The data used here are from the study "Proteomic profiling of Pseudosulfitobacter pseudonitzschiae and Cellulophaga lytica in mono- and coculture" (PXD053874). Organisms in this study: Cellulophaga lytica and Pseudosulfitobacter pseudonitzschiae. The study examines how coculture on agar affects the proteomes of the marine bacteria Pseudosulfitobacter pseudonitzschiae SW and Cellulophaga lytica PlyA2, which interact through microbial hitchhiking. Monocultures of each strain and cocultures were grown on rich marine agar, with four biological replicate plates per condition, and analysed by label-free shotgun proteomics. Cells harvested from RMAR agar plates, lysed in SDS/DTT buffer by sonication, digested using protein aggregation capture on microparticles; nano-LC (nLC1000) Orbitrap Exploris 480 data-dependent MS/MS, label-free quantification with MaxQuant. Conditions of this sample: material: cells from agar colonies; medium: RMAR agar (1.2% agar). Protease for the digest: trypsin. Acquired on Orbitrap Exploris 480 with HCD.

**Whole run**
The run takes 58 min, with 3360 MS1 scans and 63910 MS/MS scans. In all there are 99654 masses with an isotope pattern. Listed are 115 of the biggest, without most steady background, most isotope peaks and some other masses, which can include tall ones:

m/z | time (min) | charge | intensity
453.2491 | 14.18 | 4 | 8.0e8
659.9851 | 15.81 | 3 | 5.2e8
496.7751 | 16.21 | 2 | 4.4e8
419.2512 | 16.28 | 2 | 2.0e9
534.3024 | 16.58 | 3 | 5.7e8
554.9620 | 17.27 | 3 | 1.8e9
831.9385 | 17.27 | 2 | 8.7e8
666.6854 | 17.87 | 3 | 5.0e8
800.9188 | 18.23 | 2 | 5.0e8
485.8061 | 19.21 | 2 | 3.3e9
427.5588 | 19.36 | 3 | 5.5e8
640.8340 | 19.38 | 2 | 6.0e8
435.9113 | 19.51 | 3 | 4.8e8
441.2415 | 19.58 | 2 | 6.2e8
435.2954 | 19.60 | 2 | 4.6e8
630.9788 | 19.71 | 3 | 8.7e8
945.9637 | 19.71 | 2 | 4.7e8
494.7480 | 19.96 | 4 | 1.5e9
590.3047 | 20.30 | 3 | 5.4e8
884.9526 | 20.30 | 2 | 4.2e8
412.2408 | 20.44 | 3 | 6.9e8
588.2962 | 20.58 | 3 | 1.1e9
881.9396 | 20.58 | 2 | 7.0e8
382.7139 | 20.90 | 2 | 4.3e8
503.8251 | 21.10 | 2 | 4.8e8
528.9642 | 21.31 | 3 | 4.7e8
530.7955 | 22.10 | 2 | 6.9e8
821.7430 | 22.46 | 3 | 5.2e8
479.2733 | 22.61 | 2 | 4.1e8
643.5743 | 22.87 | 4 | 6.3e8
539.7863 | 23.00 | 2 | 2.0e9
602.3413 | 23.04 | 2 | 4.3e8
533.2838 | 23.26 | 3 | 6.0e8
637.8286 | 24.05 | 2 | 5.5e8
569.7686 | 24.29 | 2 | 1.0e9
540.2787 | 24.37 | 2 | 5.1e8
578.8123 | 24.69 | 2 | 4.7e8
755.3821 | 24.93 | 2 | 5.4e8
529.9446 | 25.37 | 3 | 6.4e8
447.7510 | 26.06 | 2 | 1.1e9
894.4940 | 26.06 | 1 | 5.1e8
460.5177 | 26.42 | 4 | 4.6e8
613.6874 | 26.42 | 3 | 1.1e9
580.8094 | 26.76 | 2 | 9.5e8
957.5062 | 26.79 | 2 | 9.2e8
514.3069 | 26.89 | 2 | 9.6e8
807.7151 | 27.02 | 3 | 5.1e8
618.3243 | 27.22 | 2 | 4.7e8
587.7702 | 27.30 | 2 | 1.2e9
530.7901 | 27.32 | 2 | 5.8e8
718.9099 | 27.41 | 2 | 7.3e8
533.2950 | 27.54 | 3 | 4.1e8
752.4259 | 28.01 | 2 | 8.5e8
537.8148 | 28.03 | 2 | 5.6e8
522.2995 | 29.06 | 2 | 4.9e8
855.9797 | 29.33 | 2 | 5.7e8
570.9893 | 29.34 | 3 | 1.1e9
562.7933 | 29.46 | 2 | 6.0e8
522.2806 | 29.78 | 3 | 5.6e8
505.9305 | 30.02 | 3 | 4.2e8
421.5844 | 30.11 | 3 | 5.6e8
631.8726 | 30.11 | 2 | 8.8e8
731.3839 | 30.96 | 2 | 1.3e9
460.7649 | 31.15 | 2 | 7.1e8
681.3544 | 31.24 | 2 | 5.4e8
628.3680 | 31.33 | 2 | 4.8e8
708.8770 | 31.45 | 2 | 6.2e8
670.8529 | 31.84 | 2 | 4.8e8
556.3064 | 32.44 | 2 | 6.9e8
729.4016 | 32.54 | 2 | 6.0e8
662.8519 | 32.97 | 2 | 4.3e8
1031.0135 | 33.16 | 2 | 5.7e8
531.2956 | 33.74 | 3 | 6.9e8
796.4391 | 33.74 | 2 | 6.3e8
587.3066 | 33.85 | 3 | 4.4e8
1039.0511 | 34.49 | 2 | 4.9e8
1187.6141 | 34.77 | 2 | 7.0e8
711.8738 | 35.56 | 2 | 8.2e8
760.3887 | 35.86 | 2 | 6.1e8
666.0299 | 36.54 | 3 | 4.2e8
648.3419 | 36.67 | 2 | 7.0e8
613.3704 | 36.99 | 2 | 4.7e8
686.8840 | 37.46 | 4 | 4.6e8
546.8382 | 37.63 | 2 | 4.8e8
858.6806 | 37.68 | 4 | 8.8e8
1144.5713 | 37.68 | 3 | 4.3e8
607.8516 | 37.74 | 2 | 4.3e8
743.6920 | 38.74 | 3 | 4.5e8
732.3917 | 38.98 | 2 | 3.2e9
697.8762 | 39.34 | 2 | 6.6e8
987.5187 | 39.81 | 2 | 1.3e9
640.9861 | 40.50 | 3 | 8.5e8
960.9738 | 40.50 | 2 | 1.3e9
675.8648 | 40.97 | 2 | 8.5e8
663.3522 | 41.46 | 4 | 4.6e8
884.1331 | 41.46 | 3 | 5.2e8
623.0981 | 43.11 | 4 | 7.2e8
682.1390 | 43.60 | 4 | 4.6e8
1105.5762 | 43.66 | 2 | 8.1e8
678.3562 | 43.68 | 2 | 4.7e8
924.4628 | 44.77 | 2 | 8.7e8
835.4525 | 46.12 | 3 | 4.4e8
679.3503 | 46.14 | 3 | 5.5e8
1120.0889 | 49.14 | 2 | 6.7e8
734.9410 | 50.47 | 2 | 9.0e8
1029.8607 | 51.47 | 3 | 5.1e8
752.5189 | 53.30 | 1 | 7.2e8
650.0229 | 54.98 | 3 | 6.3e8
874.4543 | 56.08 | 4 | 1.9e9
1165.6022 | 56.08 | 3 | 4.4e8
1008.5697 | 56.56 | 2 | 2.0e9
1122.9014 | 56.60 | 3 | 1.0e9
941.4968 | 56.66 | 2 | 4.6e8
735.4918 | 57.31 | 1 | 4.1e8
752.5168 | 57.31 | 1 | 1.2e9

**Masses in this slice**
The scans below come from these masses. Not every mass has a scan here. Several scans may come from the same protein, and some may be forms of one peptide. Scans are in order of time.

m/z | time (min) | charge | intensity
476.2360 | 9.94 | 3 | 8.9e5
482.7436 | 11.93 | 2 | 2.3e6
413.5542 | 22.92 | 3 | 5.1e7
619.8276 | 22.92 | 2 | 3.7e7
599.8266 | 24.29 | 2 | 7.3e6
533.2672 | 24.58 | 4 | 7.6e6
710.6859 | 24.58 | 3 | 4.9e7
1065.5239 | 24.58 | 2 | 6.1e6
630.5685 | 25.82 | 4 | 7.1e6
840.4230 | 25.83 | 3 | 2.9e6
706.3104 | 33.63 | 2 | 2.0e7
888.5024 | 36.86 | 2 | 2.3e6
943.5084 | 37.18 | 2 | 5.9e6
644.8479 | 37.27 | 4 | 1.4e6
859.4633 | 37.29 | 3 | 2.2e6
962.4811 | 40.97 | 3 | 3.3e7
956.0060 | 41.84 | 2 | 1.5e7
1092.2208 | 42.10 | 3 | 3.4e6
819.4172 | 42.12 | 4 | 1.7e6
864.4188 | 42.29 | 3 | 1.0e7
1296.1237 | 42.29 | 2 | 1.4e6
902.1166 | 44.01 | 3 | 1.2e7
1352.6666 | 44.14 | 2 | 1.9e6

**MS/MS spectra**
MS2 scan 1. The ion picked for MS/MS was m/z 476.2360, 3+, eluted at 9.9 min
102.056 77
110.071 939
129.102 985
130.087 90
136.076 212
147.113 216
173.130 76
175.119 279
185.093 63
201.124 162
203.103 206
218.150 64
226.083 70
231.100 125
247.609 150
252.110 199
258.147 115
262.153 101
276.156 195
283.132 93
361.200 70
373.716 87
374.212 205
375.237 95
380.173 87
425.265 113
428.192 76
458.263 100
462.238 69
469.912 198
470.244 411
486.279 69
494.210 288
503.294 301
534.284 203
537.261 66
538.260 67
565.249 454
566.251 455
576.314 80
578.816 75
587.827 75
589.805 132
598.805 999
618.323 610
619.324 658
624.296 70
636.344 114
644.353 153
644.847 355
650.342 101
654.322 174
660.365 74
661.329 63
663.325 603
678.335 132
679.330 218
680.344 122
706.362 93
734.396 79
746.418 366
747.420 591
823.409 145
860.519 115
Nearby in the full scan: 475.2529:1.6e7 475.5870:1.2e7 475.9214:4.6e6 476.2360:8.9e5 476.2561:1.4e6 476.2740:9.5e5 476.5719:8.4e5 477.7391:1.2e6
Peak identities: y1+ = 175.119, y3+ = 425.265, y8++ = 534.284, y9++ = 598.805, y10++ = 663.325, b2+ = 231.100, y5-NH3+ = 636.344, y9-H2O++ = 589.805, y10-H2O++ = 654.322, a2+ = 203.103, imm(E) = 102.056, imm(H) = 110.071
Rank 1: TEEEREEVHIR
Est. probability: 99%
From: Probable ATP-binding protein YbiT (Celly_2667, F0R9Y9)
Probable co-eluting peptide: HNQNAIKDQLSR, charge 3, m/z 475.25; its peaks: b2+ = 252.110, y2+ = 262.153, y3+ = 375.237, b4+ = 494.210, y4+ = 503.294, b5+ = 565.249, y5+ = 618.323, b6+ = 678.335, y6+ = 746.418

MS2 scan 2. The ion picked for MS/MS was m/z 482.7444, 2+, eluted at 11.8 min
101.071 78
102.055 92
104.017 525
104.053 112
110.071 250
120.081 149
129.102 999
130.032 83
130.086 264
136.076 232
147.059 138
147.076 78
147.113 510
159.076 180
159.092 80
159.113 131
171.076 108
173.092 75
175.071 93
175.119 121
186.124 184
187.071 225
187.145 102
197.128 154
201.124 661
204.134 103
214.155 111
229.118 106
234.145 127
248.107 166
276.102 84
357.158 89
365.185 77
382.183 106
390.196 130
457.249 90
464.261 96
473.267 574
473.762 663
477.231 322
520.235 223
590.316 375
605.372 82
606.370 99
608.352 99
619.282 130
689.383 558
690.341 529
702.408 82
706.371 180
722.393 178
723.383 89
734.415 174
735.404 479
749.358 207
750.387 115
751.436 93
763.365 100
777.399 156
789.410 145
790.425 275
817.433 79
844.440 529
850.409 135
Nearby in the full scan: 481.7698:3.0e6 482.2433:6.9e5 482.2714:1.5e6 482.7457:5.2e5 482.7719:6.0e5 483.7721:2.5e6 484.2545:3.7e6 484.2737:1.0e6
Peak identities: y1+ = 147.113, y4+ = 390.196, y5+ = 477.231, y6+ = 590.316, y7+ = 689.383, y8+ = 790.425, b2+ = 276.102, y1-H2O+ = 129.102, y1-NH3+ = 130.086, b3-H2O+ = 357.158, a1+ = 147.059, a2+ = 248.107, imm(E) = 102.055
Rank 1: C[+71.0371]TVLSGGEK
Est. probability: 90%
From: Probable ATP-binding protein YbiT (Celly_2667, F0R9Y9)

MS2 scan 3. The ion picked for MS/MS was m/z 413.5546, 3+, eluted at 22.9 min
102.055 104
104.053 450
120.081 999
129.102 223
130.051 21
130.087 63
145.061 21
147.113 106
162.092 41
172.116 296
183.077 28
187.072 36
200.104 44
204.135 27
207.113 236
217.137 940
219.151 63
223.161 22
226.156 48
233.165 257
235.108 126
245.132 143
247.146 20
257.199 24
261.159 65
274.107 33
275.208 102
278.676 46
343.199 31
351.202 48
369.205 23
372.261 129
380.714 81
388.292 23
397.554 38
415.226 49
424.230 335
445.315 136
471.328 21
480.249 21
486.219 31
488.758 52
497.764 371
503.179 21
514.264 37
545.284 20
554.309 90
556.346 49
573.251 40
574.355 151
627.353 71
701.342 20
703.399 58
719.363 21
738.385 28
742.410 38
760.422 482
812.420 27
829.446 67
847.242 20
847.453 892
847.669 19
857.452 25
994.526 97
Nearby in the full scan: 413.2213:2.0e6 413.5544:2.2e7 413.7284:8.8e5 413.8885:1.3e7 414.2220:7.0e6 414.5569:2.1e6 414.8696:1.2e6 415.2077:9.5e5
Peak identities: y1+ = 147.113, y2+ = 275.208, y3+ = 388.292, y4+ = 445.315, y4++ = 223.161, y5+ = 574.355, y6+ = 703.399, y7+ = 760.422, y7++ = 380.714, y8+ = 847.453, y8++ = 424.230, y9+ = 994.526, y9++ = 497.764, y10++ = 554.309, b2+ = 245.132, y1-H2O+ = 129.102, y1-NH3+ = 130.087, y2-H2O+ = 257.199, y5-H2O+ = 556.346, y5-H2O++ = 278.676, y6-H2O++ = 343.199, y7-H2O+ = 742.410, y8-H2O+ = 829.446, y8-H2O++ = 415.226, y9-H2O++ = 488.758, a2+ = 217.137, int SG = 145.061, int GE = 187.072, int FS-CO = 207.113, int LF-CO = 233.165, int FS = 235.108, int LF = 261.159, imm(E) = 102.055, imm(M) = 104.053, imm(F) = 120.081
Rank 1: MLFSGEEGLKK
Est. probability: 99%
From: Probable ATP-binding protein YbiT (Celly_2667, F0R9Y9)

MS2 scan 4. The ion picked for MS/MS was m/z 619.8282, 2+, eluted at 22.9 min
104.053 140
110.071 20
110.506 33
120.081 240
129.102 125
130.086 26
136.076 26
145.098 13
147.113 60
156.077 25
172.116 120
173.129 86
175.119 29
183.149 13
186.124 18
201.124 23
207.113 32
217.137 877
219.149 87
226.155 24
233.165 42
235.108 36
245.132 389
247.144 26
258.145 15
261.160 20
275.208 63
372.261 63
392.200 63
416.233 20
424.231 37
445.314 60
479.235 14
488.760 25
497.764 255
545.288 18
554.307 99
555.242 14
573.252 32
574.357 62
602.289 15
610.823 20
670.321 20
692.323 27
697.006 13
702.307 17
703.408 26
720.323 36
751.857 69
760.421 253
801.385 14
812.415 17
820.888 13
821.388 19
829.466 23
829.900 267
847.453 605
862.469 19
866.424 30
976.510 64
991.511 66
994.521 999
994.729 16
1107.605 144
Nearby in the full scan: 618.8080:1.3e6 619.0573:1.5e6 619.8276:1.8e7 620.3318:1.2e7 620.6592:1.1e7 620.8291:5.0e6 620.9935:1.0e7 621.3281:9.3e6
The same neutral mass as scan 3, in a different charge state and at about the same time. Shared peaks include that scan's y4+, y5+, y7+, y8+, y8++, y9+, y9++ and y10++.
Peak identities: y1+ = 147.113, y2+ = 275.208, y4+ = 445.314, y5+ = 574.357, y7+ = 760.421, y8+ = 847.453, y8++ = 424.231, y9+ = 994.521, y9++ = 497.764, y10+ = 1107.605, y10++ = 554.307, b2+ = 245.132, b3+ = 392.200, b4+ = 479.235, y1-H2O+ = 129.102, y1-NH3+ = 130.086, y9-H2O+ = 976.510, y9-H2O++ = 488.760, a2+ = 217.137, prec-H2O++ = 610.823, int FS-CO = 207.113, int LF-CO = 233.165, int FS = 235.108, int LF = 261.160, imm(M) = 104.053, imm(F) = 120.081
Rank 1: MLFSGEEGLKK
Est. probability: 99%
From: Probable ATP-binding protein YbiT (Celly_2667, F0R9Y9)

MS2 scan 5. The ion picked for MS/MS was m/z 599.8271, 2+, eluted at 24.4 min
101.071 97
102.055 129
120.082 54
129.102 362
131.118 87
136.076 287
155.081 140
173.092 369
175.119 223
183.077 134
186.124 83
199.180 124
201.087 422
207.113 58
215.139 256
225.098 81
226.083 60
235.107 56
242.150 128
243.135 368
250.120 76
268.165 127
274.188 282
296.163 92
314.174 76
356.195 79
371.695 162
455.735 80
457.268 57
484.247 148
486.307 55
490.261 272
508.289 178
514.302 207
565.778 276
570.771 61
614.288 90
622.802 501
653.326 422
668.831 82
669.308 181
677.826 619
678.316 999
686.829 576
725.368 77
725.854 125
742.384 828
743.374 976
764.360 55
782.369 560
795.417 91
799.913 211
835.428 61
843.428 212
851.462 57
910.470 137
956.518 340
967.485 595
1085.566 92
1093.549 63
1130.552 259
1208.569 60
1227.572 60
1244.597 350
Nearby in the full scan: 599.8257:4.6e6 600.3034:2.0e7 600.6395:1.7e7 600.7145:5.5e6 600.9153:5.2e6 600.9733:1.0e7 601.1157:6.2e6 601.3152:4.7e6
Peak identities: y1+ = 175.119, y7+ = 742.384, y7++ = 371.695, y8+ = 843.428, y9+ = 956.518, y10+ = 1085.566, b2+ = 243.135, b4+ = 457.268, y7-NH3+ = 725.368, a2+ = 215.139, imm(E) = 102.055
Rank 1: IELTPNGAIDR
Est. probability: 99%
From: Probable ATP-binding protein YbiT (Celly_2667, F0R9Y9)

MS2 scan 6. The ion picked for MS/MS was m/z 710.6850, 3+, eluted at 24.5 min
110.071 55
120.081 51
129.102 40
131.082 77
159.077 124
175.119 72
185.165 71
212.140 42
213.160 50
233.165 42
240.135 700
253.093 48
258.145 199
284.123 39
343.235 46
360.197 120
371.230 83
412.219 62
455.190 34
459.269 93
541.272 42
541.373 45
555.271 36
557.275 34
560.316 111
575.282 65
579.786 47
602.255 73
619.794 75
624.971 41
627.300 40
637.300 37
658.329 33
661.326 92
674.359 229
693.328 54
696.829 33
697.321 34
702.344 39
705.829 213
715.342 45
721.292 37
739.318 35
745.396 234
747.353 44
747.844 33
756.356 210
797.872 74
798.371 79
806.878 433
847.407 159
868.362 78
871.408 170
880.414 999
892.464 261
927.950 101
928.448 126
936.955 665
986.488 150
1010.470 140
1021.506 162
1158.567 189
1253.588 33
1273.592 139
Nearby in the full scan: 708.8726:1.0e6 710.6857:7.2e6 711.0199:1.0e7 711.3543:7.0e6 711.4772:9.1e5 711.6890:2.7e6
Peak identities: y1+ = 175.119, y3+ = 360.197, y4+ = 459.269, y5+ = 560.316, y6+ = 674.359, y7+ = 745.396, y8+ = 892.464, y9+ = 1021.506, y10+ = 1158.567, y10++ = 579.786, y11+ = 1273.592, y11++ = 637.300, y12++ = 705.829, y13++ = 756.356, y14++ = 806.878, y15++ = 880.414, y16++ = 936.955, y16+++ = 624.971, y17++ = 986.488, b2+ = 159.077, b3+ = 258.145, b4+ = 371.230, b10++ = 555.271, b11++ = 619.794, b12++ = 693.328, y12-H2O++ = 696.829, y12-NH3++ = 697.321, y13-H2O++ = 747.353, y13-NH3++ = 747.844, y14-H2O++ = 797.872, y14-NH3++ = 798.371, y15-H2O++ = 871.408, y16-H2O++ = 927.950, y16-NH3++ = 928.448, b3-H2O+ = 240.135, a2+ = 131.082, a4+ = 343.235, int VL-CO = 185.165, int VL = 213.160, int HD = 253.093, int TTHD = 455.190, imm(H) = 110.071, imm(F) = 120.081
Rank 1: GTVLFTTHDHEFANTVANR
Est. probability: 99%
From: Probable ATP-binding protein YbiT (Celly_2667, F0R9Y9)

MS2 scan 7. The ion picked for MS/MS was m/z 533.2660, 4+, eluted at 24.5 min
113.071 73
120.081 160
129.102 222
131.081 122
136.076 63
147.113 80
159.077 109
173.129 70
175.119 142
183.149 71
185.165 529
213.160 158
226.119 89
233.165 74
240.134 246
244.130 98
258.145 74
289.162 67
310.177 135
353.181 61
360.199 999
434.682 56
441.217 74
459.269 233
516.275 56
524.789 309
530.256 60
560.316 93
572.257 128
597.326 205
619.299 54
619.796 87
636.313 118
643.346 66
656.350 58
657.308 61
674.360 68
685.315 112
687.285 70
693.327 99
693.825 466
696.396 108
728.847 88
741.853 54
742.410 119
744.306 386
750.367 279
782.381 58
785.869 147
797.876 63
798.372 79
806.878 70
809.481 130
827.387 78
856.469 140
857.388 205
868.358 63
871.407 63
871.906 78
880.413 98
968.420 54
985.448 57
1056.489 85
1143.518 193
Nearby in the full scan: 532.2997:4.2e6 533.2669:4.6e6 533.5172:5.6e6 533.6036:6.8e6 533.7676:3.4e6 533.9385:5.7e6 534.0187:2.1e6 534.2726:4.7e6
The same neutral mass as scan 6, in a different charge state and at about the same time. Recurring here: that scan's b12++, y1+, y3+, y4+, y5+, y6+, y14++ and y15++.
Peak identities: y1+ = 175.119, y2+ = 289.162, y3+ = 360.199, y4+ = 459.269, y5+ = 560.316, y6+ = 674.360, y14++ = 806.878, y15++ = 880.413, b2+ = 159.077, b3+ = 258.145, b11++ = 619.796, b12++ = 693.327, b13++ = 728.847, b14++ = 785.869, y6-H2O+ = 656.350, y14-H2O++ = 797.876, y14-NH3++ = 798.372, y15-H2O++ = 871.407, y15-NH3++ = 871.906, b3-H2O+ = 240.134, b15-H2O++ = 827.387, a2+ = 131.081, imm(F) = 120.081
Rank 1: GTVLFTTHDHEFANTVANR
Est. probability: 99%
From: Probable ATP-binding protein YbiT (Celly_2667, F0R9Y9)
Probable co-eluting peptide: VIDKSAQLGDMMYK, charge 3, m/z 533.60; its peaks: y1+ = 147.113, b2+ = 213.160, y2+ = 310.177, y3+ = 441.217, y4+ = 572.257, y5+ = 687.285, b7+ = 742.410, y6+ = 744.306, y7+ = 857.388, y8+ = 985.448, y9+ = 1056.489, y10+ = 1143.518

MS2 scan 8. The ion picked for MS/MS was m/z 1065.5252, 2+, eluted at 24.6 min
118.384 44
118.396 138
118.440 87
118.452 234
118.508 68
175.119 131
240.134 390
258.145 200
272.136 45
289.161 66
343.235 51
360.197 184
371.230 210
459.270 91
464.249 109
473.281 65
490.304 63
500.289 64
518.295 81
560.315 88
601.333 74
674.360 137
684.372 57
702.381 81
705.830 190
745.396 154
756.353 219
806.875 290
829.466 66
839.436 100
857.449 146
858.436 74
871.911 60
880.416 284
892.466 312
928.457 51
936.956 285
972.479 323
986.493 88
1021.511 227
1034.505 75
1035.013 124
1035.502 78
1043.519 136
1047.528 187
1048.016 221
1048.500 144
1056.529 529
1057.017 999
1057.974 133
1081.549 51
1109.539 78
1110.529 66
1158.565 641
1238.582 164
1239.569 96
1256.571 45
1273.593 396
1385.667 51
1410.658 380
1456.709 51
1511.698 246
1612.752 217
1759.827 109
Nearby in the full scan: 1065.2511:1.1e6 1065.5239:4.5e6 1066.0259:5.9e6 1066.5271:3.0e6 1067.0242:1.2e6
Same neutral mass as scan 7, in a different charge state and at about the same time. Shared peaks include that scan's y1+, y2+, y3+, y4+, y5+, y6+, y14++ and y15++.
Peak identities: y1+ = 175.119, y2+ = 289.161, y3+ = 360.197, y4+ = 459.270, y5+ = 560.315, y6+ = 674.360, y7+ = 745.396, y8+ = 892.466, y9+ = 1021.511, y10+ = 1158.565, y11+ = 1273.593, y12+ = 1410.658, y12++ = 705.830, y13+ = 1511.698, y13++ = 756.353, y14+ = 1612.752, y14++ = 806.875, y15+ = 1759.827, y15++ = 880.416, y16++ = 936.956, y17++ = 986.493, b3+ = 258.145, b4+ = 371.230, b5+ = 518.295, b8+ = 857.449, b9+ = 972.479, b10+ = 1109.539, b11+ = 1238.582, b12+ = 1385.667, y2-NH3+ = 272.136, y11-NH3+ = 1256.571, b3-H2O+ = 240.134, b5-H2O+ = 500.289, b6-H2O+ = 601.333, b7-H2O+ = 702.381, b8-H2O+ = 839.436, a4+ = 343.235, a5+ = 490.304, a10+ = 1081.549, prec-H2O++ = 1056.529, prec-NH3++ = 1057.017
Rank 1: GTVLFTTHDHEFANTVANR
Est. probability: 99%
From: Probable ATP-binding protein YbiT (Celly_2667, F0R9Y9)

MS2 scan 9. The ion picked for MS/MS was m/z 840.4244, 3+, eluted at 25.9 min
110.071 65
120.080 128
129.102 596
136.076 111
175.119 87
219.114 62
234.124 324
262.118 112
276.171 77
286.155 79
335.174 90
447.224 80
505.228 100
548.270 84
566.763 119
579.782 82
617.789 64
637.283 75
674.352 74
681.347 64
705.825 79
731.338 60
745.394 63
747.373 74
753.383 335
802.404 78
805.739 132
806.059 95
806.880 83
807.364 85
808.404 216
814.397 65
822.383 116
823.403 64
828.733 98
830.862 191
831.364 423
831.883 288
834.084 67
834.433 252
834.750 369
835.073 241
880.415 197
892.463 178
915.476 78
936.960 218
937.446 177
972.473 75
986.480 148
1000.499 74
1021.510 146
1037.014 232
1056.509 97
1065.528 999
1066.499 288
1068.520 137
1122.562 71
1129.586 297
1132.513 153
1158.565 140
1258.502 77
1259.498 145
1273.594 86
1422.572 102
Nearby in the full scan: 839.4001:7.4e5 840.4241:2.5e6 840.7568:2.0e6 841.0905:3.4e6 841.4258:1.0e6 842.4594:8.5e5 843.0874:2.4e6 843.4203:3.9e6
Compared with scan 8, the neutral mass is about 389.22 Da heavier. Recurring here: scan 8's y9+, y10+, y11+, y12++, y14++, y15++, y16++ and y17++.
Peak identities: y1+ = 175.119, y6+ = 674.352, y7+ = 745.394, y8+ = 892.463, y9+ = 1021.510, y10+ = 1158.565, y10++ = 579.782, y11+ = 1273.594, y12++ = 705.825, y14++ = 806.880, y15++ = 880.415, y16++ = 936.960, y17++ = 986.480, y18++ = 1037.014, y19++ = 1065.528, y20++ = 1129.586, y20+++ = 753.383, y21+++ = 802.404, b2+ = 262.118, b12++ = 681.347, b14++ = 814.397, y19-H2O++ = 1056.509, a2+ = 234.124, prec-NH3+++ = 834.750, int FA = 219.114, int FK = 276.171, imm(H) = 110.071, imm(F) = 120.080
Rank 1: NFKGTVLFTTHDHEFANTVANR
Est. probability: 99%
From: Probable ATP-binding protein YbiT (Celly_2667, F0R9Y9)

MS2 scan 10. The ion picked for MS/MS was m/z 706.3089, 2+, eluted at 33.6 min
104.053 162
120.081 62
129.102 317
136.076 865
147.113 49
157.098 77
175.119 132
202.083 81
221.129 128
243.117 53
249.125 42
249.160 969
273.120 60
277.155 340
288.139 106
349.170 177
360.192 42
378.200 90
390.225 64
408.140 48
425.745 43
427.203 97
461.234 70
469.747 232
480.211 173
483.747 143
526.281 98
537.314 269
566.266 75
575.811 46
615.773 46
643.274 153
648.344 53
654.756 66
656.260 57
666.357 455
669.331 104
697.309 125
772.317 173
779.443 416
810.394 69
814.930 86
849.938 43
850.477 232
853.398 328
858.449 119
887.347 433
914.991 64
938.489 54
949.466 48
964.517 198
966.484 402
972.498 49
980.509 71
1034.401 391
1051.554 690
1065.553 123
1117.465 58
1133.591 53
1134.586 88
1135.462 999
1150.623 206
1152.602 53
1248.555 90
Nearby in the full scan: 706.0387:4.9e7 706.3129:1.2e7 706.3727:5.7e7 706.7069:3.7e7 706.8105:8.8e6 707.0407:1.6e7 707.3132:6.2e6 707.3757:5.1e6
Peak identities: y1+ = 147.113, y3+ = 349.170, y4+ = 480.211, y5+ = 643.274, y6+ = 772.317, y7+ = 887.347, y8+ = 1034.401, y9+ = 1135.462, y10+ = 1248.555, b2+ = 277.155, b3+ = 378.200, y1-H2O+ = 129.102, y9-H2O+ = 1117.465, y10-H2O++ = 615.773, b3-H2O+ = 360.192, a2+ = 249.160, prec-H2O++ = 697.309, int TF-CO = 221.129, int TF = 249.125, int DEY = 408.140, imm(M) = 104.053, imm(F) = 120.081, imm(Y) = 136.076
Rank 1: YLTFDEYMSDK
Est. probability: 99%
From: Probable ATP-binding protein YbiT (Celly_2667, F0R9Y9)
Probable co-eluting peptide: GVMLSHNNLVSNALESFKR, charge 3, m/z 706.04; its peaks: b2+ = 157.098, y1+ = 175.119, b3+ = 288.139, y4+ = 537.314, y5+ = 666.357, y6+ = 779.443, y7+ = 850.477, b8+ = 853.398, y8+ = 964.517, b9+ = 966.484, y9+ = 1051.554, b10+ = 1065.553, y10+ = 1150.623

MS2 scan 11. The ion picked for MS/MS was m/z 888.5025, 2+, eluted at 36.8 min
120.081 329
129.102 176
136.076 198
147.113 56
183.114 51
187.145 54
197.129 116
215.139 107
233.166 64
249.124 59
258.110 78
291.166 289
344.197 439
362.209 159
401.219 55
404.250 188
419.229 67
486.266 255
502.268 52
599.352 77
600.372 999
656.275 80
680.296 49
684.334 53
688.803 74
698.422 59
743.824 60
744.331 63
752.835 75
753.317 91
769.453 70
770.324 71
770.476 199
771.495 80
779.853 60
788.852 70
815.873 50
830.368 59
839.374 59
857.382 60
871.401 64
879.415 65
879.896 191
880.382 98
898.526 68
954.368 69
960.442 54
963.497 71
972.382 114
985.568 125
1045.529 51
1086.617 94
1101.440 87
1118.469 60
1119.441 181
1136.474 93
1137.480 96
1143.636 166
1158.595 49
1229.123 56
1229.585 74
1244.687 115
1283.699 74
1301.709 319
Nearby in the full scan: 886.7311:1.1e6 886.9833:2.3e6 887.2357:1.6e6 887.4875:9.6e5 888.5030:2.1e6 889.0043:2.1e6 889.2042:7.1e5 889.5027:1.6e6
Peak identities: y1+ = 147.113, y3+ = 291.166, y4+ = 404.250, y6+ = 600.372, y8+ = 770.476, y10+ = 985.568, y11+ = 1086.617, y12+ = 1143.636, y13+ = 1244.687, y14+ = 1301.709, b2+ = 215.139, b3+ = 362.209, y1-H2O+ = 129.102, y14-H2O+ = 1283.699, b2-H2O+ = 197.129, b3-H2O+ = 344.197, b11-H2O+ = 1045.529, a2+ = 187.145, int TF = 249.124, int TFLG = 419.229, imm(F) = 120.081
Rank 1: ITFLGTGTSQGIPVIGSK
Est. probability: 99%
From: Beta-lactamase domain protein (Celly_2736, F0RAJ0)

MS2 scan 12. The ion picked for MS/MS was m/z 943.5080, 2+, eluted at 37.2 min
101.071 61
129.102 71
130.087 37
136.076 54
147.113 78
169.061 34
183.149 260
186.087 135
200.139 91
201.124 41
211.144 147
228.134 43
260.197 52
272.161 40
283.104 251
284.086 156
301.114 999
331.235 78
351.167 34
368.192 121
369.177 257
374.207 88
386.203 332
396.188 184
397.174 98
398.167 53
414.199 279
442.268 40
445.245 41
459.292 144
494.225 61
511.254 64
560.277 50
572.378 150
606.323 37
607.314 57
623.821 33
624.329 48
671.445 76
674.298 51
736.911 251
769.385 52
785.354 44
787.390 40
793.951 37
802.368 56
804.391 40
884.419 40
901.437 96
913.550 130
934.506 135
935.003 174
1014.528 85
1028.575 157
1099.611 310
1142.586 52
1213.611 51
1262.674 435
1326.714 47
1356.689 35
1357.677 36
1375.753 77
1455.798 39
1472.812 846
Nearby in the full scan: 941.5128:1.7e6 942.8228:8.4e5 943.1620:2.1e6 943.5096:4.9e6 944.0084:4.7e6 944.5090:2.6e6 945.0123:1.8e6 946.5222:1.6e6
Peak identities: y1+ = 147.113, y2+ = 260.197, y3+ = 331.235, y4+ = 459.292, y5+ = 572.378, y6+ = 671.445, y8+ = 913.550, y9+ = 1028.575, y10+ = 1099.611, y11+ = 1262.674, y12+ = 1375.753, y13+ = 1472.812, y13++ = 736.911, b2+ = 186.087, b3+ = 301.114, b4+ = 414.199, b5+ = 511.254, b6+ = 624.329, y1-H2O+ = 129.102, y1-NH3+ = 130.087, y4-NH3+ = 442.268, y13-NH3+ = 1455.798, b2-NH3+ = 169.061, b3-H2O+ = 283.104, b3-NH3+ = 284.086, b4-H2O+ = 396.188, b4-NH3+ = 397.174, b5-NH3+ = 494.225, b6-H2O+ = 606.323, b6-NH3+ = 607.314, b7-H2O+ = 769.385, a1+ = 101.071, a4+ = 386.203, prec-H2O++ = 934.506, int IP-CO = 183.149, int QV-CO = 200.139, int IP = 211.144, int QV = 228.134, int PIY = 374.207, int PIYA = 445.245, imm(Y) = 136.076, prec-H2O++ isotope = 935.003
Rank 1: QGDIPIYADNQVIQALK
Est. probability: 99%
From: Beta-lactamase domain protein (Celly_2736, F0RAJ0)

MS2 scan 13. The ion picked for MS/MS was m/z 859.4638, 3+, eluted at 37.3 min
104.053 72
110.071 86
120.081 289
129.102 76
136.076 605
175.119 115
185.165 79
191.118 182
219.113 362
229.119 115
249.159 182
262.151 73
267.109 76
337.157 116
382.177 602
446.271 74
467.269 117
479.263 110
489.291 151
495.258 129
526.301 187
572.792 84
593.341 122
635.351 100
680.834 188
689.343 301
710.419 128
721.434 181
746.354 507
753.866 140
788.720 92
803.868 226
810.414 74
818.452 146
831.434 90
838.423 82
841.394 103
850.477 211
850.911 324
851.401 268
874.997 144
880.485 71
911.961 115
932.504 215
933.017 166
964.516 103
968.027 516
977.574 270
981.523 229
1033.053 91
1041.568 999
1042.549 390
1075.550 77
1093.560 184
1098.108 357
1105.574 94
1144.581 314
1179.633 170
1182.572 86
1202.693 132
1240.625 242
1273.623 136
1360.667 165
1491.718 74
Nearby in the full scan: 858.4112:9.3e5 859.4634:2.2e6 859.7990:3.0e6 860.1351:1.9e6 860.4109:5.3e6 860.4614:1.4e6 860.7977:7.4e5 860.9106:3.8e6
Peak identities: y4+ = 526.301, y6+ = 710.419, y9+ = 977.574, y9++ = 489.291, y12+ = 1202.693, y15++ = 818.452, y16++ = 874.997, y17++ = 932.504, y18++ = 968.027, y19++ = 1041.568, y20++ = 1098.108, y21++ = 1179.633, b2+ = 219.113, b3+ = 382.177, b4+ = 495.258, y1-H2O+ = 129.102, y12-NH3++ = 593.341, y19-NH3++ = 1033.053, a2+ = 191.118, a4+ = 467.269, int HE = 267.109, imm(H) = 110.071, imm(F) = 120.081, imm(Y) = 136.076
Rank 1: FAYIFADINRYPGAPAVAIHEIK
Est. probability: 99%
From: Beta-lactamase domain protein (Celly_2736, F0RAJ0)
Probable co-eluting peptide: IDMSEYMEKFAISR, charge 2, m/z 860.41; its peaks: y1+ = 175.119, b2+ = 229.119, y2+ = 262.151, y4+ = 446.271, y6+ = 721.434, y7+ = 850.477, y8+ = 981.523, y9+ = 1144.581, y10+ = 1273.623

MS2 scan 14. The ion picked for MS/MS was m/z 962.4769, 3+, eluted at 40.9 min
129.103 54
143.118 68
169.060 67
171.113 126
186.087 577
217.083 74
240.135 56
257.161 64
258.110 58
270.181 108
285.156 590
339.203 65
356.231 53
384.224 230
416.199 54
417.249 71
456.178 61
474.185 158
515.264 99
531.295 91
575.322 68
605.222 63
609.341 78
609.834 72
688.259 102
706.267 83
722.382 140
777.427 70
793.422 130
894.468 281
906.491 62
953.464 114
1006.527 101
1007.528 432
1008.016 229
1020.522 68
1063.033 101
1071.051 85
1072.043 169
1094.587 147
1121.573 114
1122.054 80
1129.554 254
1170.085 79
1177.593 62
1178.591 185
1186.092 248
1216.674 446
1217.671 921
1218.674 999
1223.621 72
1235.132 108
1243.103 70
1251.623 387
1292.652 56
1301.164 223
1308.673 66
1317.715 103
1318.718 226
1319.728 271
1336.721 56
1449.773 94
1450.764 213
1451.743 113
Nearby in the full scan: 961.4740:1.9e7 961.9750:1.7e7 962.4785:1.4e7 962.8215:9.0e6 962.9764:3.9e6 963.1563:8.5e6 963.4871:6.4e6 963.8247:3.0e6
Peak identities: y5+ = 575.322, y6+ = 722.382, y7+ = 793.422, y8+ = 894.468, y10+ = 1094.587, y11+ = 1223.621, y12+ = 1336.721, y13+ = 1451.743, y18++ = 1007.528, y19++ = 1072.043, y20++ = 1129.554, y21++ = 1186.092, y22++ = 1251.623, y23++ = 1301.164, b2+ = 186.087, b3+ = 285.156, b4+ = 384.224, b5+ = 515.264, y1-H2O+ = 129.103, y12-H2O+ = 1318.718, y19-H2O++ = 1063.033, y21-NH3++ = 1177.593, y22-NH3++ = 1243.103, y23-NH3++ = 1292.652, b2-NH3+ = 169.060, a3+ = 257.161, a4+ = 356.231, int ES = 217.083, y12-H2O+ isotope = 1319.728
Rank 1: ANVVMLDEPTNHLDLESITAFNNSLK
Est. probability: 90%
From: Probable ATP-binding protein YbiT (Celly_2667, F0R9Y9)

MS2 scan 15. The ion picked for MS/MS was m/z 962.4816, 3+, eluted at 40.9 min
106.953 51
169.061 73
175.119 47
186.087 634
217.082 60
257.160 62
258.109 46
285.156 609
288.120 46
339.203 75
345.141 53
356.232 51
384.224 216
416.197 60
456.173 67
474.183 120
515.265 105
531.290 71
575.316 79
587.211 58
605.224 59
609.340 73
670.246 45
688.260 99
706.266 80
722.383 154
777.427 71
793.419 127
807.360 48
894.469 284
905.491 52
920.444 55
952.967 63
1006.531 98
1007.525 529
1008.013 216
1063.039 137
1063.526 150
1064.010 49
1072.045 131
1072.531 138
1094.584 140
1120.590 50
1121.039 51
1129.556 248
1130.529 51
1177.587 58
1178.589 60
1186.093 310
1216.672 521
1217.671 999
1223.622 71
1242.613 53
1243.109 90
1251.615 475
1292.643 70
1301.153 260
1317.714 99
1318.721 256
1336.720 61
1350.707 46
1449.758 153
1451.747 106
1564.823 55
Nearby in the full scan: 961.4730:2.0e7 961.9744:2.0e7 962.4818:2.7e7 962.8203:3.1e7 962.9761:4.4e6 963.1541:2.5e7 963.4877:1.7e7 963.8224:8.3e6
Same precursor as scan 14 and at about the same time. Shared peaks include that scan's y12+, y13+, y18++, y19++, y20++, y21++, y22++ and y23++.
Peak identities: y5+ = 575.316, y6+ = 722.383, y7+ = 793.419, y8+ = 894.469, y10+ = 1094.584, y11+ = 1223.622, y12+ = 1336.720, y13+ = 1451.747, y14+ = 1564.823, y18++ = 1007.525, y19++ = 1072.045, y20++ = 1129.556, y21++ = 1186.093, y22++ = 1251.615, y23++ = 1301.153, b2+ = 186.087, b3+ = 285.156, b4+ = 384.224, b5+ = 515.265, y19-H2O++ = 1063.039, y19-NH3++ = 1063.526, y20-NH3++ = 1121.039, y21-NH3++ = 1177.587, y22-H2O++ = 1242.613, y22-NH3++ = 1243.109, y23-NH3++ = 1292.643, b2-NH3+ = 169.061, a3+ = 257.160, a4+ = 356.232, int ES = 217.082
Rank 1: ANVVMLDEPTNHLDLESITAFNNSLK
Est. probability: 99%
From: Probable ATP-binding protein YbiT (Celly_2667, F0R9Y9)

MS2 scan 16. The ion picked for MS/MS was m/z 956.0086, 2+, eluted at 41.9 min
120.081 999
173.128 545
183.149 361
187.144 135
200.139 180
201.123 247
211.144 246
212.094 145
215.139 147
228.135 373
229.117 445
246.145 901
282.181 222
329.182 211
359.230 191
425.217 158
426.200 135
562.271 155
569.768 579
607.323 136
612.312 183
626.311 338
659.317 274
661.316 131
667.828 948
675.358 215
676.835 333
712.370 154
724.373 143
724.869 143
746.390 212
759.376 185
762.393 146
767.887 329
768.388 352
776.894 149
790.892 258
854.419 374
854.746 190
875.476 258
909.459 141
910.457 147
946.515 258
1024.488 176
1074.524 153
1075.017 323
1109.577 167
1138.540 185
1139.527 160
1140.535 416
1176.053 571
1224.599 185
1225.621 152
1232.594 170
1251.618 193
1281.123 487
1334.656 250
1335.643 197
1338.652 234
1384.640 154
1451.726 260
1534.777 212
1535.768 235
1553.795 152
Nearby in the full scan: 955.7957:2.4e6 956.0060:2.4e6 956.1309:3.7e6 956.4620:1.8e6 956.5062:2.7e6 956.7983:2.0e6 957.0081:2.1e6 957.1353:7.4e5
Peak identities: y2+ = 246.145, y3+ = 359.230, b2+ = 201.123, b7+ = 762.393, b8+ = 875.476, b9+ = 946.515, b10+ = 1109.577, b11+ = 1224.599, b12+ = 1338.652, b13+ = 1451.726, b14++ = 776.894, y2-H2O+ = 228.135, y2-NH3+ = 229.117, b6-H2O+ = 607.323, b12-NH3++ = 661.316, b14-H2O+ = 1534.777, b14-NH3+ = 1535.768, b14-H2O++ = 767.887, b14-NH3++ = 768.388, a2+ = 173.128, int NLT = 329.182, int PNNV = 425.217, int PNNVH = 562.271, int PNNVHL = 675.358
Rank 1: SLPNNVHLAYDNLTINI
Est. probability: 99%
From: Beta-lactamase domain protein (Celly_2736, F0RAJ0)

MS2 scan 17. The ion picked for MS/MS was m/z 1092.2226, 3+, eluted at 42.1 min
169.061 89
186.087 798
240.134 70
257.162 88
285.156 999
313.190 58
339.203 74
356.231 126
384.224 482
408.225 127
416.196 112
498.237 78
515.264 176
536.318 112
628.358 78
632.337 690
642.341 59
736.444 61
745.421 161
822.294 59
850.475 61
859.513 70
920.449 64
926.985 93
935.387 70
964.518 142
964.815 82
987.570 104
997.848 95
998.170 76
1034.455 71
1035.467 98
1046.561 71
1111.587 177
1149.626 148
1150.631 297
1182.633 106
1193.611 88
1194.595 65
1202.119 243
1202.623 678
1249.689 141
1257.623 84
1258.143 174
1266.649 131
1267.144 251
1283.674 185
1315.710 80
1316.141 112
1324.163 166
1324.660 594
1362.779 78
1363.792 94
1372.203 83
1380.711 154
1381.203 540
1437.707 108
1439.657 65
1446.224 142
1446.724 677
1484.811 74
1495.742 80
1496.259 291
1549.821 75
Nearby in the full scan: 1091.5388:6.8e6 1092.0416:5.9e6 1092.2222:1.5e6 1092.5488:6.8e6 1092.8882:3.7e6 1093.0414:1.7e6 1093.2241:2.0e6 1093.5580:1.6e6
Against scan 15, this peptide measures about 389.22 Da heavier. The peaks in common include that scan's b2+, b3+, b4+ and b5+. Moved by the same mass, divided by the ion's charge: scan 15's y5+ to 964.518 (y8+ here), y6+ to 1111.587 (y9+ here), y7+ to 1182.633 (y10+ here), y8+ to 1283.674 (y11+ here), y18++ to 1202.119 (y21++ here).
Peak identities: y3+ = 408.225, y4+ = 536.318, y6+ = 736.444, y7+ = 850.475, y8+ = 964.518, y9+ = 1111.587, y10+ = 1182.633, y11+ = 1283.674, y11++ = 642.341, y21++ = 1202.119, y22++ = 1266.649, y23++ = 1324.163, y24++ = 1380.711, y25++ = 1446.224, y26++ = 1495.742, b2+ = 186.087, b3+ = 285.156, b4+ = 384.224, b5+ = 515.264, b6+ = 628.358, y21-NH3++ = 1193.611, y22-H2O++ = 1257.623, y22-NH3++ = 1258.143, y24-NH3++ = 1372.203, y25-NH3++ = 1437.707, b2-NH3+ = 169.061, b5-NH3+ = 498.237, a3+ = 257.162, a4+ = 356.231, y21++ isotope = 1202.623, y22++ isotope = 1267.144
Rank 1: ANVVMLDEPTNHLDLESITAFNNSLKNFK
Est. probability: 99%
From: Probable ATP-binding protein YbiT (Celly_2667, F0R9Y9)

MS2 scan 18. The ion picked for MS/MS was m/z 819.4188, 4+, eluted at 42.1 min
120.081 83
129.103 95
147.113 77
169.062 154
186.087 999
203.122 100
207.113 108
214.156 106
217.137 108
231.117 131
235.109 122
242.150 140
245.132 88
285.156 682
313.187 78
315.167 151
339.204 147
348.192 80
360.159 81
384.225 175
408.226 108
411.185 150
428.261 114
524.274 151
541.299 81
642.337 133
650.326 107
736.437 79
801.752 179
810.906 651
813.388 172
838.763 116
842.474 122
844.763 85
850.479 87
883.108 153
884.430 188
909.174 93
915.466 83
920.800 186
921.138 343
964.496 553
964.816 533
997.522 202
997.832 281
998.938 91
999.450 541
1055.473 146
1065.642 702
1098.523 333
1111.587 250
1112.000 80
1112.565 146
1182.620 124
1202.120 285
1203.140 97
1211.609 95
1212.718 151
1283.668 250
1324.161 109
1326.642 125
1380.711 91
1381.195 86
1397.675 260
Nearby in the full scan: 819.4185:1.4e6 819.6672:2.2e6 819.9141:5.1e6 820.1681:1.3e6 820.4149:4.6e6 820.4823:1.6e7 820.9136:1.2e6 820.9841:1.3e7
Same neutral mass as scan 17, at another charge and at about the same time. Recurring here: that scan's y7+, y9+, y10+, y11+, y11++, y21++, y23++ and y24++.
Peak identities: y1+ = 147.113, y3+ = 408.226, y5+++ = 217.137, y6+ = 736.437, y7+ = 850.479, y9+ = 1111.587, y10+ = 1182.620, y11+ = 1283.668, y11++ = 642.337, y21++ = 1202.120, y21+++ = 801.752, y22+++ = 844.763, y23++ = 1324.161, y23+++ = 883.108, y24++ = 1380.711, y24+++ = 920.800, y25+++ = 964.496, y26+++ = 997.522, b2+ = 186.087, b3+ = 285.156, b4+ = 384.225, y1-H2O+ = 129.103, b2-NH3+ = 169.062, int VM-CO = 203.122, int VM = 231.117, int ML = 245.132, int NVV = 313.187, int NSL = 315.167, int MLD = 360.159, imm(F) = 120.081, y24+++ isotope = 921.138
Rank 1: ANVVMLDEPTNHLDLESITAFNNSLKNFK
Est. probability: 99%
From: Probable ATP-binding protein YbiT (Celly_2667, F0R9Y9)

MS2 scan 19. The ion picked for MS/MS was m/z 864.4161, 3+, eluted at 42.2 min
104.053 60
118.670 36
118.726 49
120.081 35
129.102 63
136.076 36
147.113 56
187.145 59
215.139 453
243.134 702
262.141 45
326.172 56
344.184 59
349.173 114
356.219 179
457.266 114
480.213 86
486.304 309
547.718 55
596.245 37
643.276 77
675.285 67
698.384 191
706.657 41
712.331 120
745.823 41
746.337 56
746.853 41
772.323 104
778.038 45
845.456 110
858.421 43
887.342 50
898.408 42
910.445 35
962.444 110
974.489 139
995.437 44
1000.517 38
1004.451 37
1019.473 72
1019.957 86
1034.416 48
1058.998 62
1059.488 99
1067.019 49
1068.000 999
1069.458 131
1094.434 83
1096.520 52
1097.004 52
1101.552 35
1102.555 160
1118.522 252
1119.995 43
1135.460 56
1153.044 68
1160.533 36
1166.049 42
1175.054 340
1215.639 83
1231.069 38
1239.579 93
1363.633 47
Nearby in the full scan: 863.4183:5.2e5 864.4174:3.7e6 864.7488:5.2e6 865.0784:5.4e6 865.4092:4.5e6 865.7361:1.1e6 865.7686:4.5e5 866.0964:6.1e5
Relative to scan 10, this peptide measures about 1179.62 Da heavier. Recurring here: scan 10's y1+, y3+, y4+, y5+, y6+, y7+, y8+ and y9+.
Peak identities: y1+ = 147.113, y2+ = 262.141, y3+ = 349.173, y4+ = 480.213, y5+ = 643.276, y6+ = 772.323, y7+ = 887.342, y8+ = 1034.416, y9+ = 1135.460, y14++ = 898.408, y16++ = 962.444, y17++ = 1019.473, y18++ = 1068.000, y19++ = 1118.522, y20++ = 1175.054, y21++ = 1239.579, b2+ = 243.134, b3+ = 356.219, b4+ = 457.266, y1-H2O+ = 129.102, y18-NH3++ = 1059.488, y20-H2O++ = 1166.049, y21-NH3++ = 1231.069, a2+ = 215.139, prec-H2O+++ = 858.421, int ELT-H2O = 326.172, int ELT = 344.184, imm(M) = 104.053, imm(F) = 120.081, imm(Y) = 136.076
Rank 1: IELTPNGAIDRYLTFDEYMSDK
Est. probability: 99%
From: Probable ATP-binding protein YbiT (Celly_2667, F0R9Y9)

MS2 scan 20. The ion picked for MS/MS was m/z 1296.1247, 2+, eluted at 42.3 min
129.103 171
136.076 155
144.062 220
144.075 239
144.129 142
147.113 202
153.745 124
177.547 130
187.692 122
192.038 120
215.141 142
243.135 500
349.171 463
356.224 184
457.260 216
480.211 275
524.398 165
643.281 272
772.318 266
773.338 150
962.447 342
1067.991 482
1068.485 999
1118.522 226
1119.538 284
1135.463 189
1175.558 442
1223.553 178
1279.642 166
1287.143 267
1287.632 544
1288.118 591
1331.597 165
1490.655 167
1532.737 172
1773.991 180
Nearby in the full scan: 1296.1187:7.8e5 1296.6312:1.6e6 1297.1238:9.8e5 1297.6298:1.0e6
Same neutral mass as scan 19, at another charge and at about the same time. Shared peaks include scan 19's y3+, y4+, y5+, y6+, y9+, y16++, y18++ and y19++.
Peak identities: y1+ = 147.113, y3+ = 349.171, y4+ = 480.211, y5+ = 643.281, y6+ = 772.318, y9+ = 1135.463, y16++ = 962.447, y18++ = 1067.991, y19++ = 1118.522, b2+ = 243.135, b3+ = 356.224, b4+ = 457.260, y1-H2O+ = 129.103, a2+ = 215.141, prec-NH3++ = 1287.632, imm(Y) = 136.076, y18++ isotope = 1068.485
Rank 1: IELTPNGAIDRYLTFDEYMSDK
Est. probability: 90%
From: Probable ATP-binding protein YbiT (Celly_2667, F0R9Y9)

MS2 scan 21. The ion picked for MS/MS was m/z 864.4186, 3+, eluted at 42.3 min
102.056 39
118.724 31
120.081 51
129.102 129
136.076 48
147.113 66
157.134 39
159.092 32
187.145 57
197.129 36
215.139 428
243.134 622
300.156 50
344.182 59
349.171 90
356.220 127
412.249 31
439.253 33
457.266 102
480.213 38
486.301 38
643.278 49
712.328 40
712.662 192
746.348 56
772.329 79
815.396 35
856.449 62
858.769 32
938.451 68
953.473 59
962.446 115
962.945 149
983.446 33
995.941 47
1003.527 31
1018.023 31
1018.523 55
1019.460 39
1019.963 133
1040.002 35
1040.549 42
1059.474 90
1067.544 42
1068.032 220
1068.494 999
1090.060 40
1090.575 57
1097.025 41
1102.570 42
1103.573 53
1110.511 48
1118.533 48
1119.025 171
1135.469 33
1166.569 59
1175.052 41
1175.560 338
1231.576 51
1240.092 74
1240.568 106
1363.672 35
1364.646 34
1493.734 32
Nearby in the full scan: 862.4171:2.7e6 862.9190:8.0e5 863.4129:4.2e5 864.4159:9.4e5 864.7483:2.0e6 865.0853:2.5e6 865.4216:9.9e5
The same neutral mass as scan 20, at another charge and at about the same time. Shared peaks include that scan's y1+, y3+, y4+, y5+, y6+, y9+, y16++ and y19++.
Peak identities: y1+ = 147.113, y3+ = 349.171, y4+ = 480.213, y5+ = 643.278, y6+ = 772.329, y9+ = 1135.469, y16++ = 962.446, y17++ = 1019.460, y19++ = 1118.533, y20++ = 1175.052, b2+ = 243.134, b3+ = 356.220, b4+ = 457.266, y1-H2O+ = 129.102, y18-NH3++ = 1059.474, b4-H2O+ = 439.253, a2+ = 215.139, int AID = 300.156, int ELT = 344.182, imm(E) = 102.056, imm(F) = 120.081, imm(Y) = 136.076, y16++ isotope = 962.945
Rank 1: IELTPNGAIDRYLTFDEYMSDK
Est. probability: 99%
From: Probable ATP-binding protein YbiT (Celly_2667, F0R9Y9)

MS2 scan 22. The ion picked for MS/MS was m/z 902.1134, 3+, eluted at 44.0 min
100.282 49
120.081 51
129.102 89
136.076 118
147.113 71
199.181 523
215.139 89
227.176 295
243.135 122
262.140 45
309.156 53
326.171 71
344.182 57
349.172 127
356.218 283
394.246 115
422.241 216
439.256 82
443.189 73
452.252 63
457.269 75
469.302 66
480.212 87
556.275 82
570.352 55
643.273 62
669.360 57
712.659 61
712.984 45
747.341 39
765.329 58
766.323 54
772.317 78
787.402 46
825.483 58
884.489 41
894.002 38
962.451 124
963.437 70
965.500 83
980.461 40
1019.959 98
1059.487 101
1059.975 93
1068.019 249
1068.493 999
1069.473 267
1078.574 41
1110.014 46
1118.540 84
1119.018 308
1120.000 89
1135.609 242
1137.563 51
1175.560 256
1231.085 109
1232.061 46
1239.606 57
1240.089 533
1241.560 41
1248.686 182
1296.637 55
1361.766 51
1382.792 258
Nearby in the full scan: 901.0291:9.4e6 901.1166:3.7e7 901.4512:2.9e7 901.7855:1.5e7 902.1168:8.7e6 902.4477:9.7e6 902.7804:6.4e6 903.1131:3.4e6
Compared with scan 20, the neutral mass is about 113.08 Da heavier. Shared peaks include scan 20's y1+, y3+, y4+, y5+, y6+ and y16++. Shifted by that mass: scan 20's b2+ to 356.218 (b3+ here), b3+ to 469.302 (b4+ here), b4+ to 570.352 (b5+ here).
Peak identities: y1+ = 147.113, y2+ = 262.140, y3+ = 349.172, y4+ = 480.212, y5+ = 643.273, y6+ = 772.317, y16++ = 962.451, b2+ = 227.176, b3+ = 356.218, b4+ = 469.302, b5+ = 570.352, y1-H2O+ = 129.102, y18-NH3++ = 1059.487, a2+ = 199.181, int ELT-H2O = 326.171, int ELT = 344.182, int IELT = 457.269, imm(F) = 120.081, imm(Y) = 136.076
Rank 1: IIELTPNGAIDRYLTFDEYMSDK
Est. probability: 99%
From: Probable ATP-binding protein YbiT (Celly_2667, F0R9Y9)
Probable co-eluting peptide: GGAQEILGIDADIVTFGK, charge 2, m/z 902.48; its peaks: b5+ = 443.189, y4+ = 452.252, b6+ = 556.275, b7+ = 669.360, y9+ = 965.500, y10+ = 1078.574, y12+ = 1248.686, y13+ = 1361.766

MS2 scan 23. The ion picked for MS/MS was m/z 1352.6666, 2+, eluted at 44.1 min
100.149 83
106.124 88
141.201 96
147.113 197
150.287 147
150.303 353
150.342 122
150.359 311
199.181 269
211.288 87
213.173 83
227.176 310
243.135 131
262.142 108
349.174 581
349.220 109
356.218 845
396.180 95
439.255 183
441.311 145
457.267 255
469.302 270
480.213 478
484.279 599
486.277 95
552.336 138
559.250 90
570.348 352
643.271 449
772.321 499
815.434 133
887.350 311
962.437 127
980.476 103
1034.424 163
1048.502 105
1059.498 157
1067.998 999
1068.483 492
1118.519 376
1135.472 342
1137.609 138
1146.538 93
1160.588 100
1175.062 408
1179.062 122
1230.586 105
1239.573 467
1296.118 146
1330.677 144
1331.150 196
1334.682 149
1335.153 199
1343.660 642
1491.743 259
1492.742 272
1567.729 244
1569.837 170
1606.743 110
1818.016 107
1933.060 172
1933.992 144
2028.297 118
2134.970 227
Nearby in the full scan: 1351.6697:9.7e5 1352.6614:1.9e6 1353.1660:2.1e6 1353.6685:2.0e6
Same neutral mass as scan 22, in a different charge state and at about the same time. The peaks in common include scan 22's b5+, y1+, y2+, y3+, y4+, y5+, y6+ and y16++.
Peak identities: y1+ = 147.113, y2+ = 262.142, y3+ = 349.174, y4+ = 480.213, y5+ = 643.271, y6+ = 772.321, y7+ = 887.350, y8+ = 1034.424, y9+ = 1135.472, y12+ = 1567.729, y16++ = 962.437, y18+ = 2134.970, y18++ = 1067.998, y19++ = 1118.519, y20++ = 1175.062, y21++ = 1239.573, y22++ = 1296.118, b2+ = 227.176, b3+ = 356.218, b4+ = 469.302, b5+ = 570.348, b11+ = 1137.609, b14+ = 1569.837, b16+ = 1818.016, y18-NH3++ = 1059.498, y21-H2O++ = 1230.586, b5-H2O+ = 552.336, a2+ = 199.181, a4+ = 441.311, prec-H2O++ = 1343.660, int IE = 243.135, int IELT = 457.267
Rank 1: IIELTPNGAIDRYLTFDEYMSDK
Est. probability: 99%
From: Probable ATP-binding protein YbiT (Celly_2667, F0R9Y9)

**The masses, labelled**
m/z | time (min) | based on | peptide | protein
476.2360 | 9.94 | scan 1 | TEEEREEVHIR | Probable ATP-binding protein YbiT (F0R9Y9)
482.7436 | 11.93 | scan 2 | C[+71.0371]TVLSGGEK | Probable ATP-binding protein YbiT (F0R9Y9)
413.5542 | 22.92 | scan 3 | MLFSGEEGLKK | Probable ATP-binding protein YbiT (F0R9Y9)
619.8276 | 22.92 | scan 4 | MLFSGEEGLKK | Probable ATP-binding protein YbiT (F0R9Y9)
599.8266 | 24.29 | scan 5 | IELTPNGAIDR | Probable ATP-binding protein YbiT (F0R9Y9)
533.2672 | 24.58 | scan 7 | GTVLFTTHDHEFANTVANR | Probable ATP-binding protein YbiT (F0R9Y9)
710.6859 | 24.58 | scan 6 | GTVLFTTHDHEFANTVANR | Probable ATP-binding protein YbiT (F0R9Y9)
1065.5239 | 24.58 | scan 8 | GTVLFTTHDHEFANTVANR | Probable ATP-binding protein YbiT (F0R9Y9)
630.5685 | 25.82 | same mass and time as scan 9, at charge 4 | NFKGTVLFTTHDHEFANTVANR | Probable ATP-binding protein YbiT (F0R9Y9)
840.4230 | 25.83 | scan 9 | NFKGTVLFTTHDHEFANTVANR | Probable ATP-binding protein YbiT (F0R9Y9)
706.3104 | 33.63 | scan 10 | YLTFDEYMSDK | Probable ATP-binding protein YbiT (F0R9Y9)
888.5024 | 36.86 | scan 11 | ITFLGTGTSQGIPVIGSK | Beta-lactamase domain protein (F0RAJ0)
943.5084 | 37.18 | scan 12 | QGDIPIYADNQVIQALK | Beta-lactamase domain protein (F0RAJ0)
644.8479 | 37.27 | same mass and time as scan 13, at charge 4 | FAYIFADINRYPGAPAVAIHEIK | Beta-lactamase domain protein (F0RAJ0)
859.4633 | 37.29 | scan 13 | FAYIFADINRYPGAPAVAIHEIK | Beta-lactamase domain protein (F0RAJ0)
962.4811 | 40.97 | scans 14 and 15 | ANVVMLDEPTNHLDLESITAFNNSLK | Probable ATP-binding protein YbiT (F0R9Y9)
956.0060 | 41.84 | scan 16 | SLPNNVHLAYDNLTINI | Beta-lactamase domain protein (F0RAJ0)
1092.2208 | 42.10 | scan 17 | ANVVMLDEPTNHLDLESITAFNNSLKNFK | Probable ATP-binding protein YbiT (F0R9Y9)
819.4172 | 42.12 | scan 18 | ANVVMLDEPTNHLDLESITAFNNSLKNFK | Probable ATP-binding protein YbiT (F0R9Y9)
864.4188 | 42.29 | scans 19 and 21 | IELTPNGAIDRYLTFDEYMSDK | Probable ATP-binding protein YbiT (F0R9Y9)
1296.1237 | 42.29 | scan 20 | IELTPNGAIDRYLTFDEYMSDK | Probable ATP-binding protein YbiT (F0R9Y9)
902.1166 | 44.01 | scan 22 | IIELTPNGAIDRYLTFDEYMSDK | Probable ATP-binding protein YbiT (F0R9Y9)
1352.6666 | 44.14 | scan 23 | IIELTPNGAIDRYLTFDEYMSDK | Probable ATP-binding protein YbiT (F0R9Y9)

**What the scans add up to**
- Scans 1, 2, 3, 4, 5, 6, 7, 8, 9, 10, 14, 15, 17, 18, 19, 20, 21, 22 and 23: 11 peptides of Probable ATP-binding protein YbiT (Celly_2667, F0R9Y9). These scans cover residues 410-420, 426-445 and 458-528 of its 540 residues.
- Scans 11, 12, 13 and 16: 4 peptides of Beta-lactamase domain protein (Celly_2736, F0RAJ0). These scans cover residues 10-27, 100-116, 119-141 and 245-261 of its 261 residues.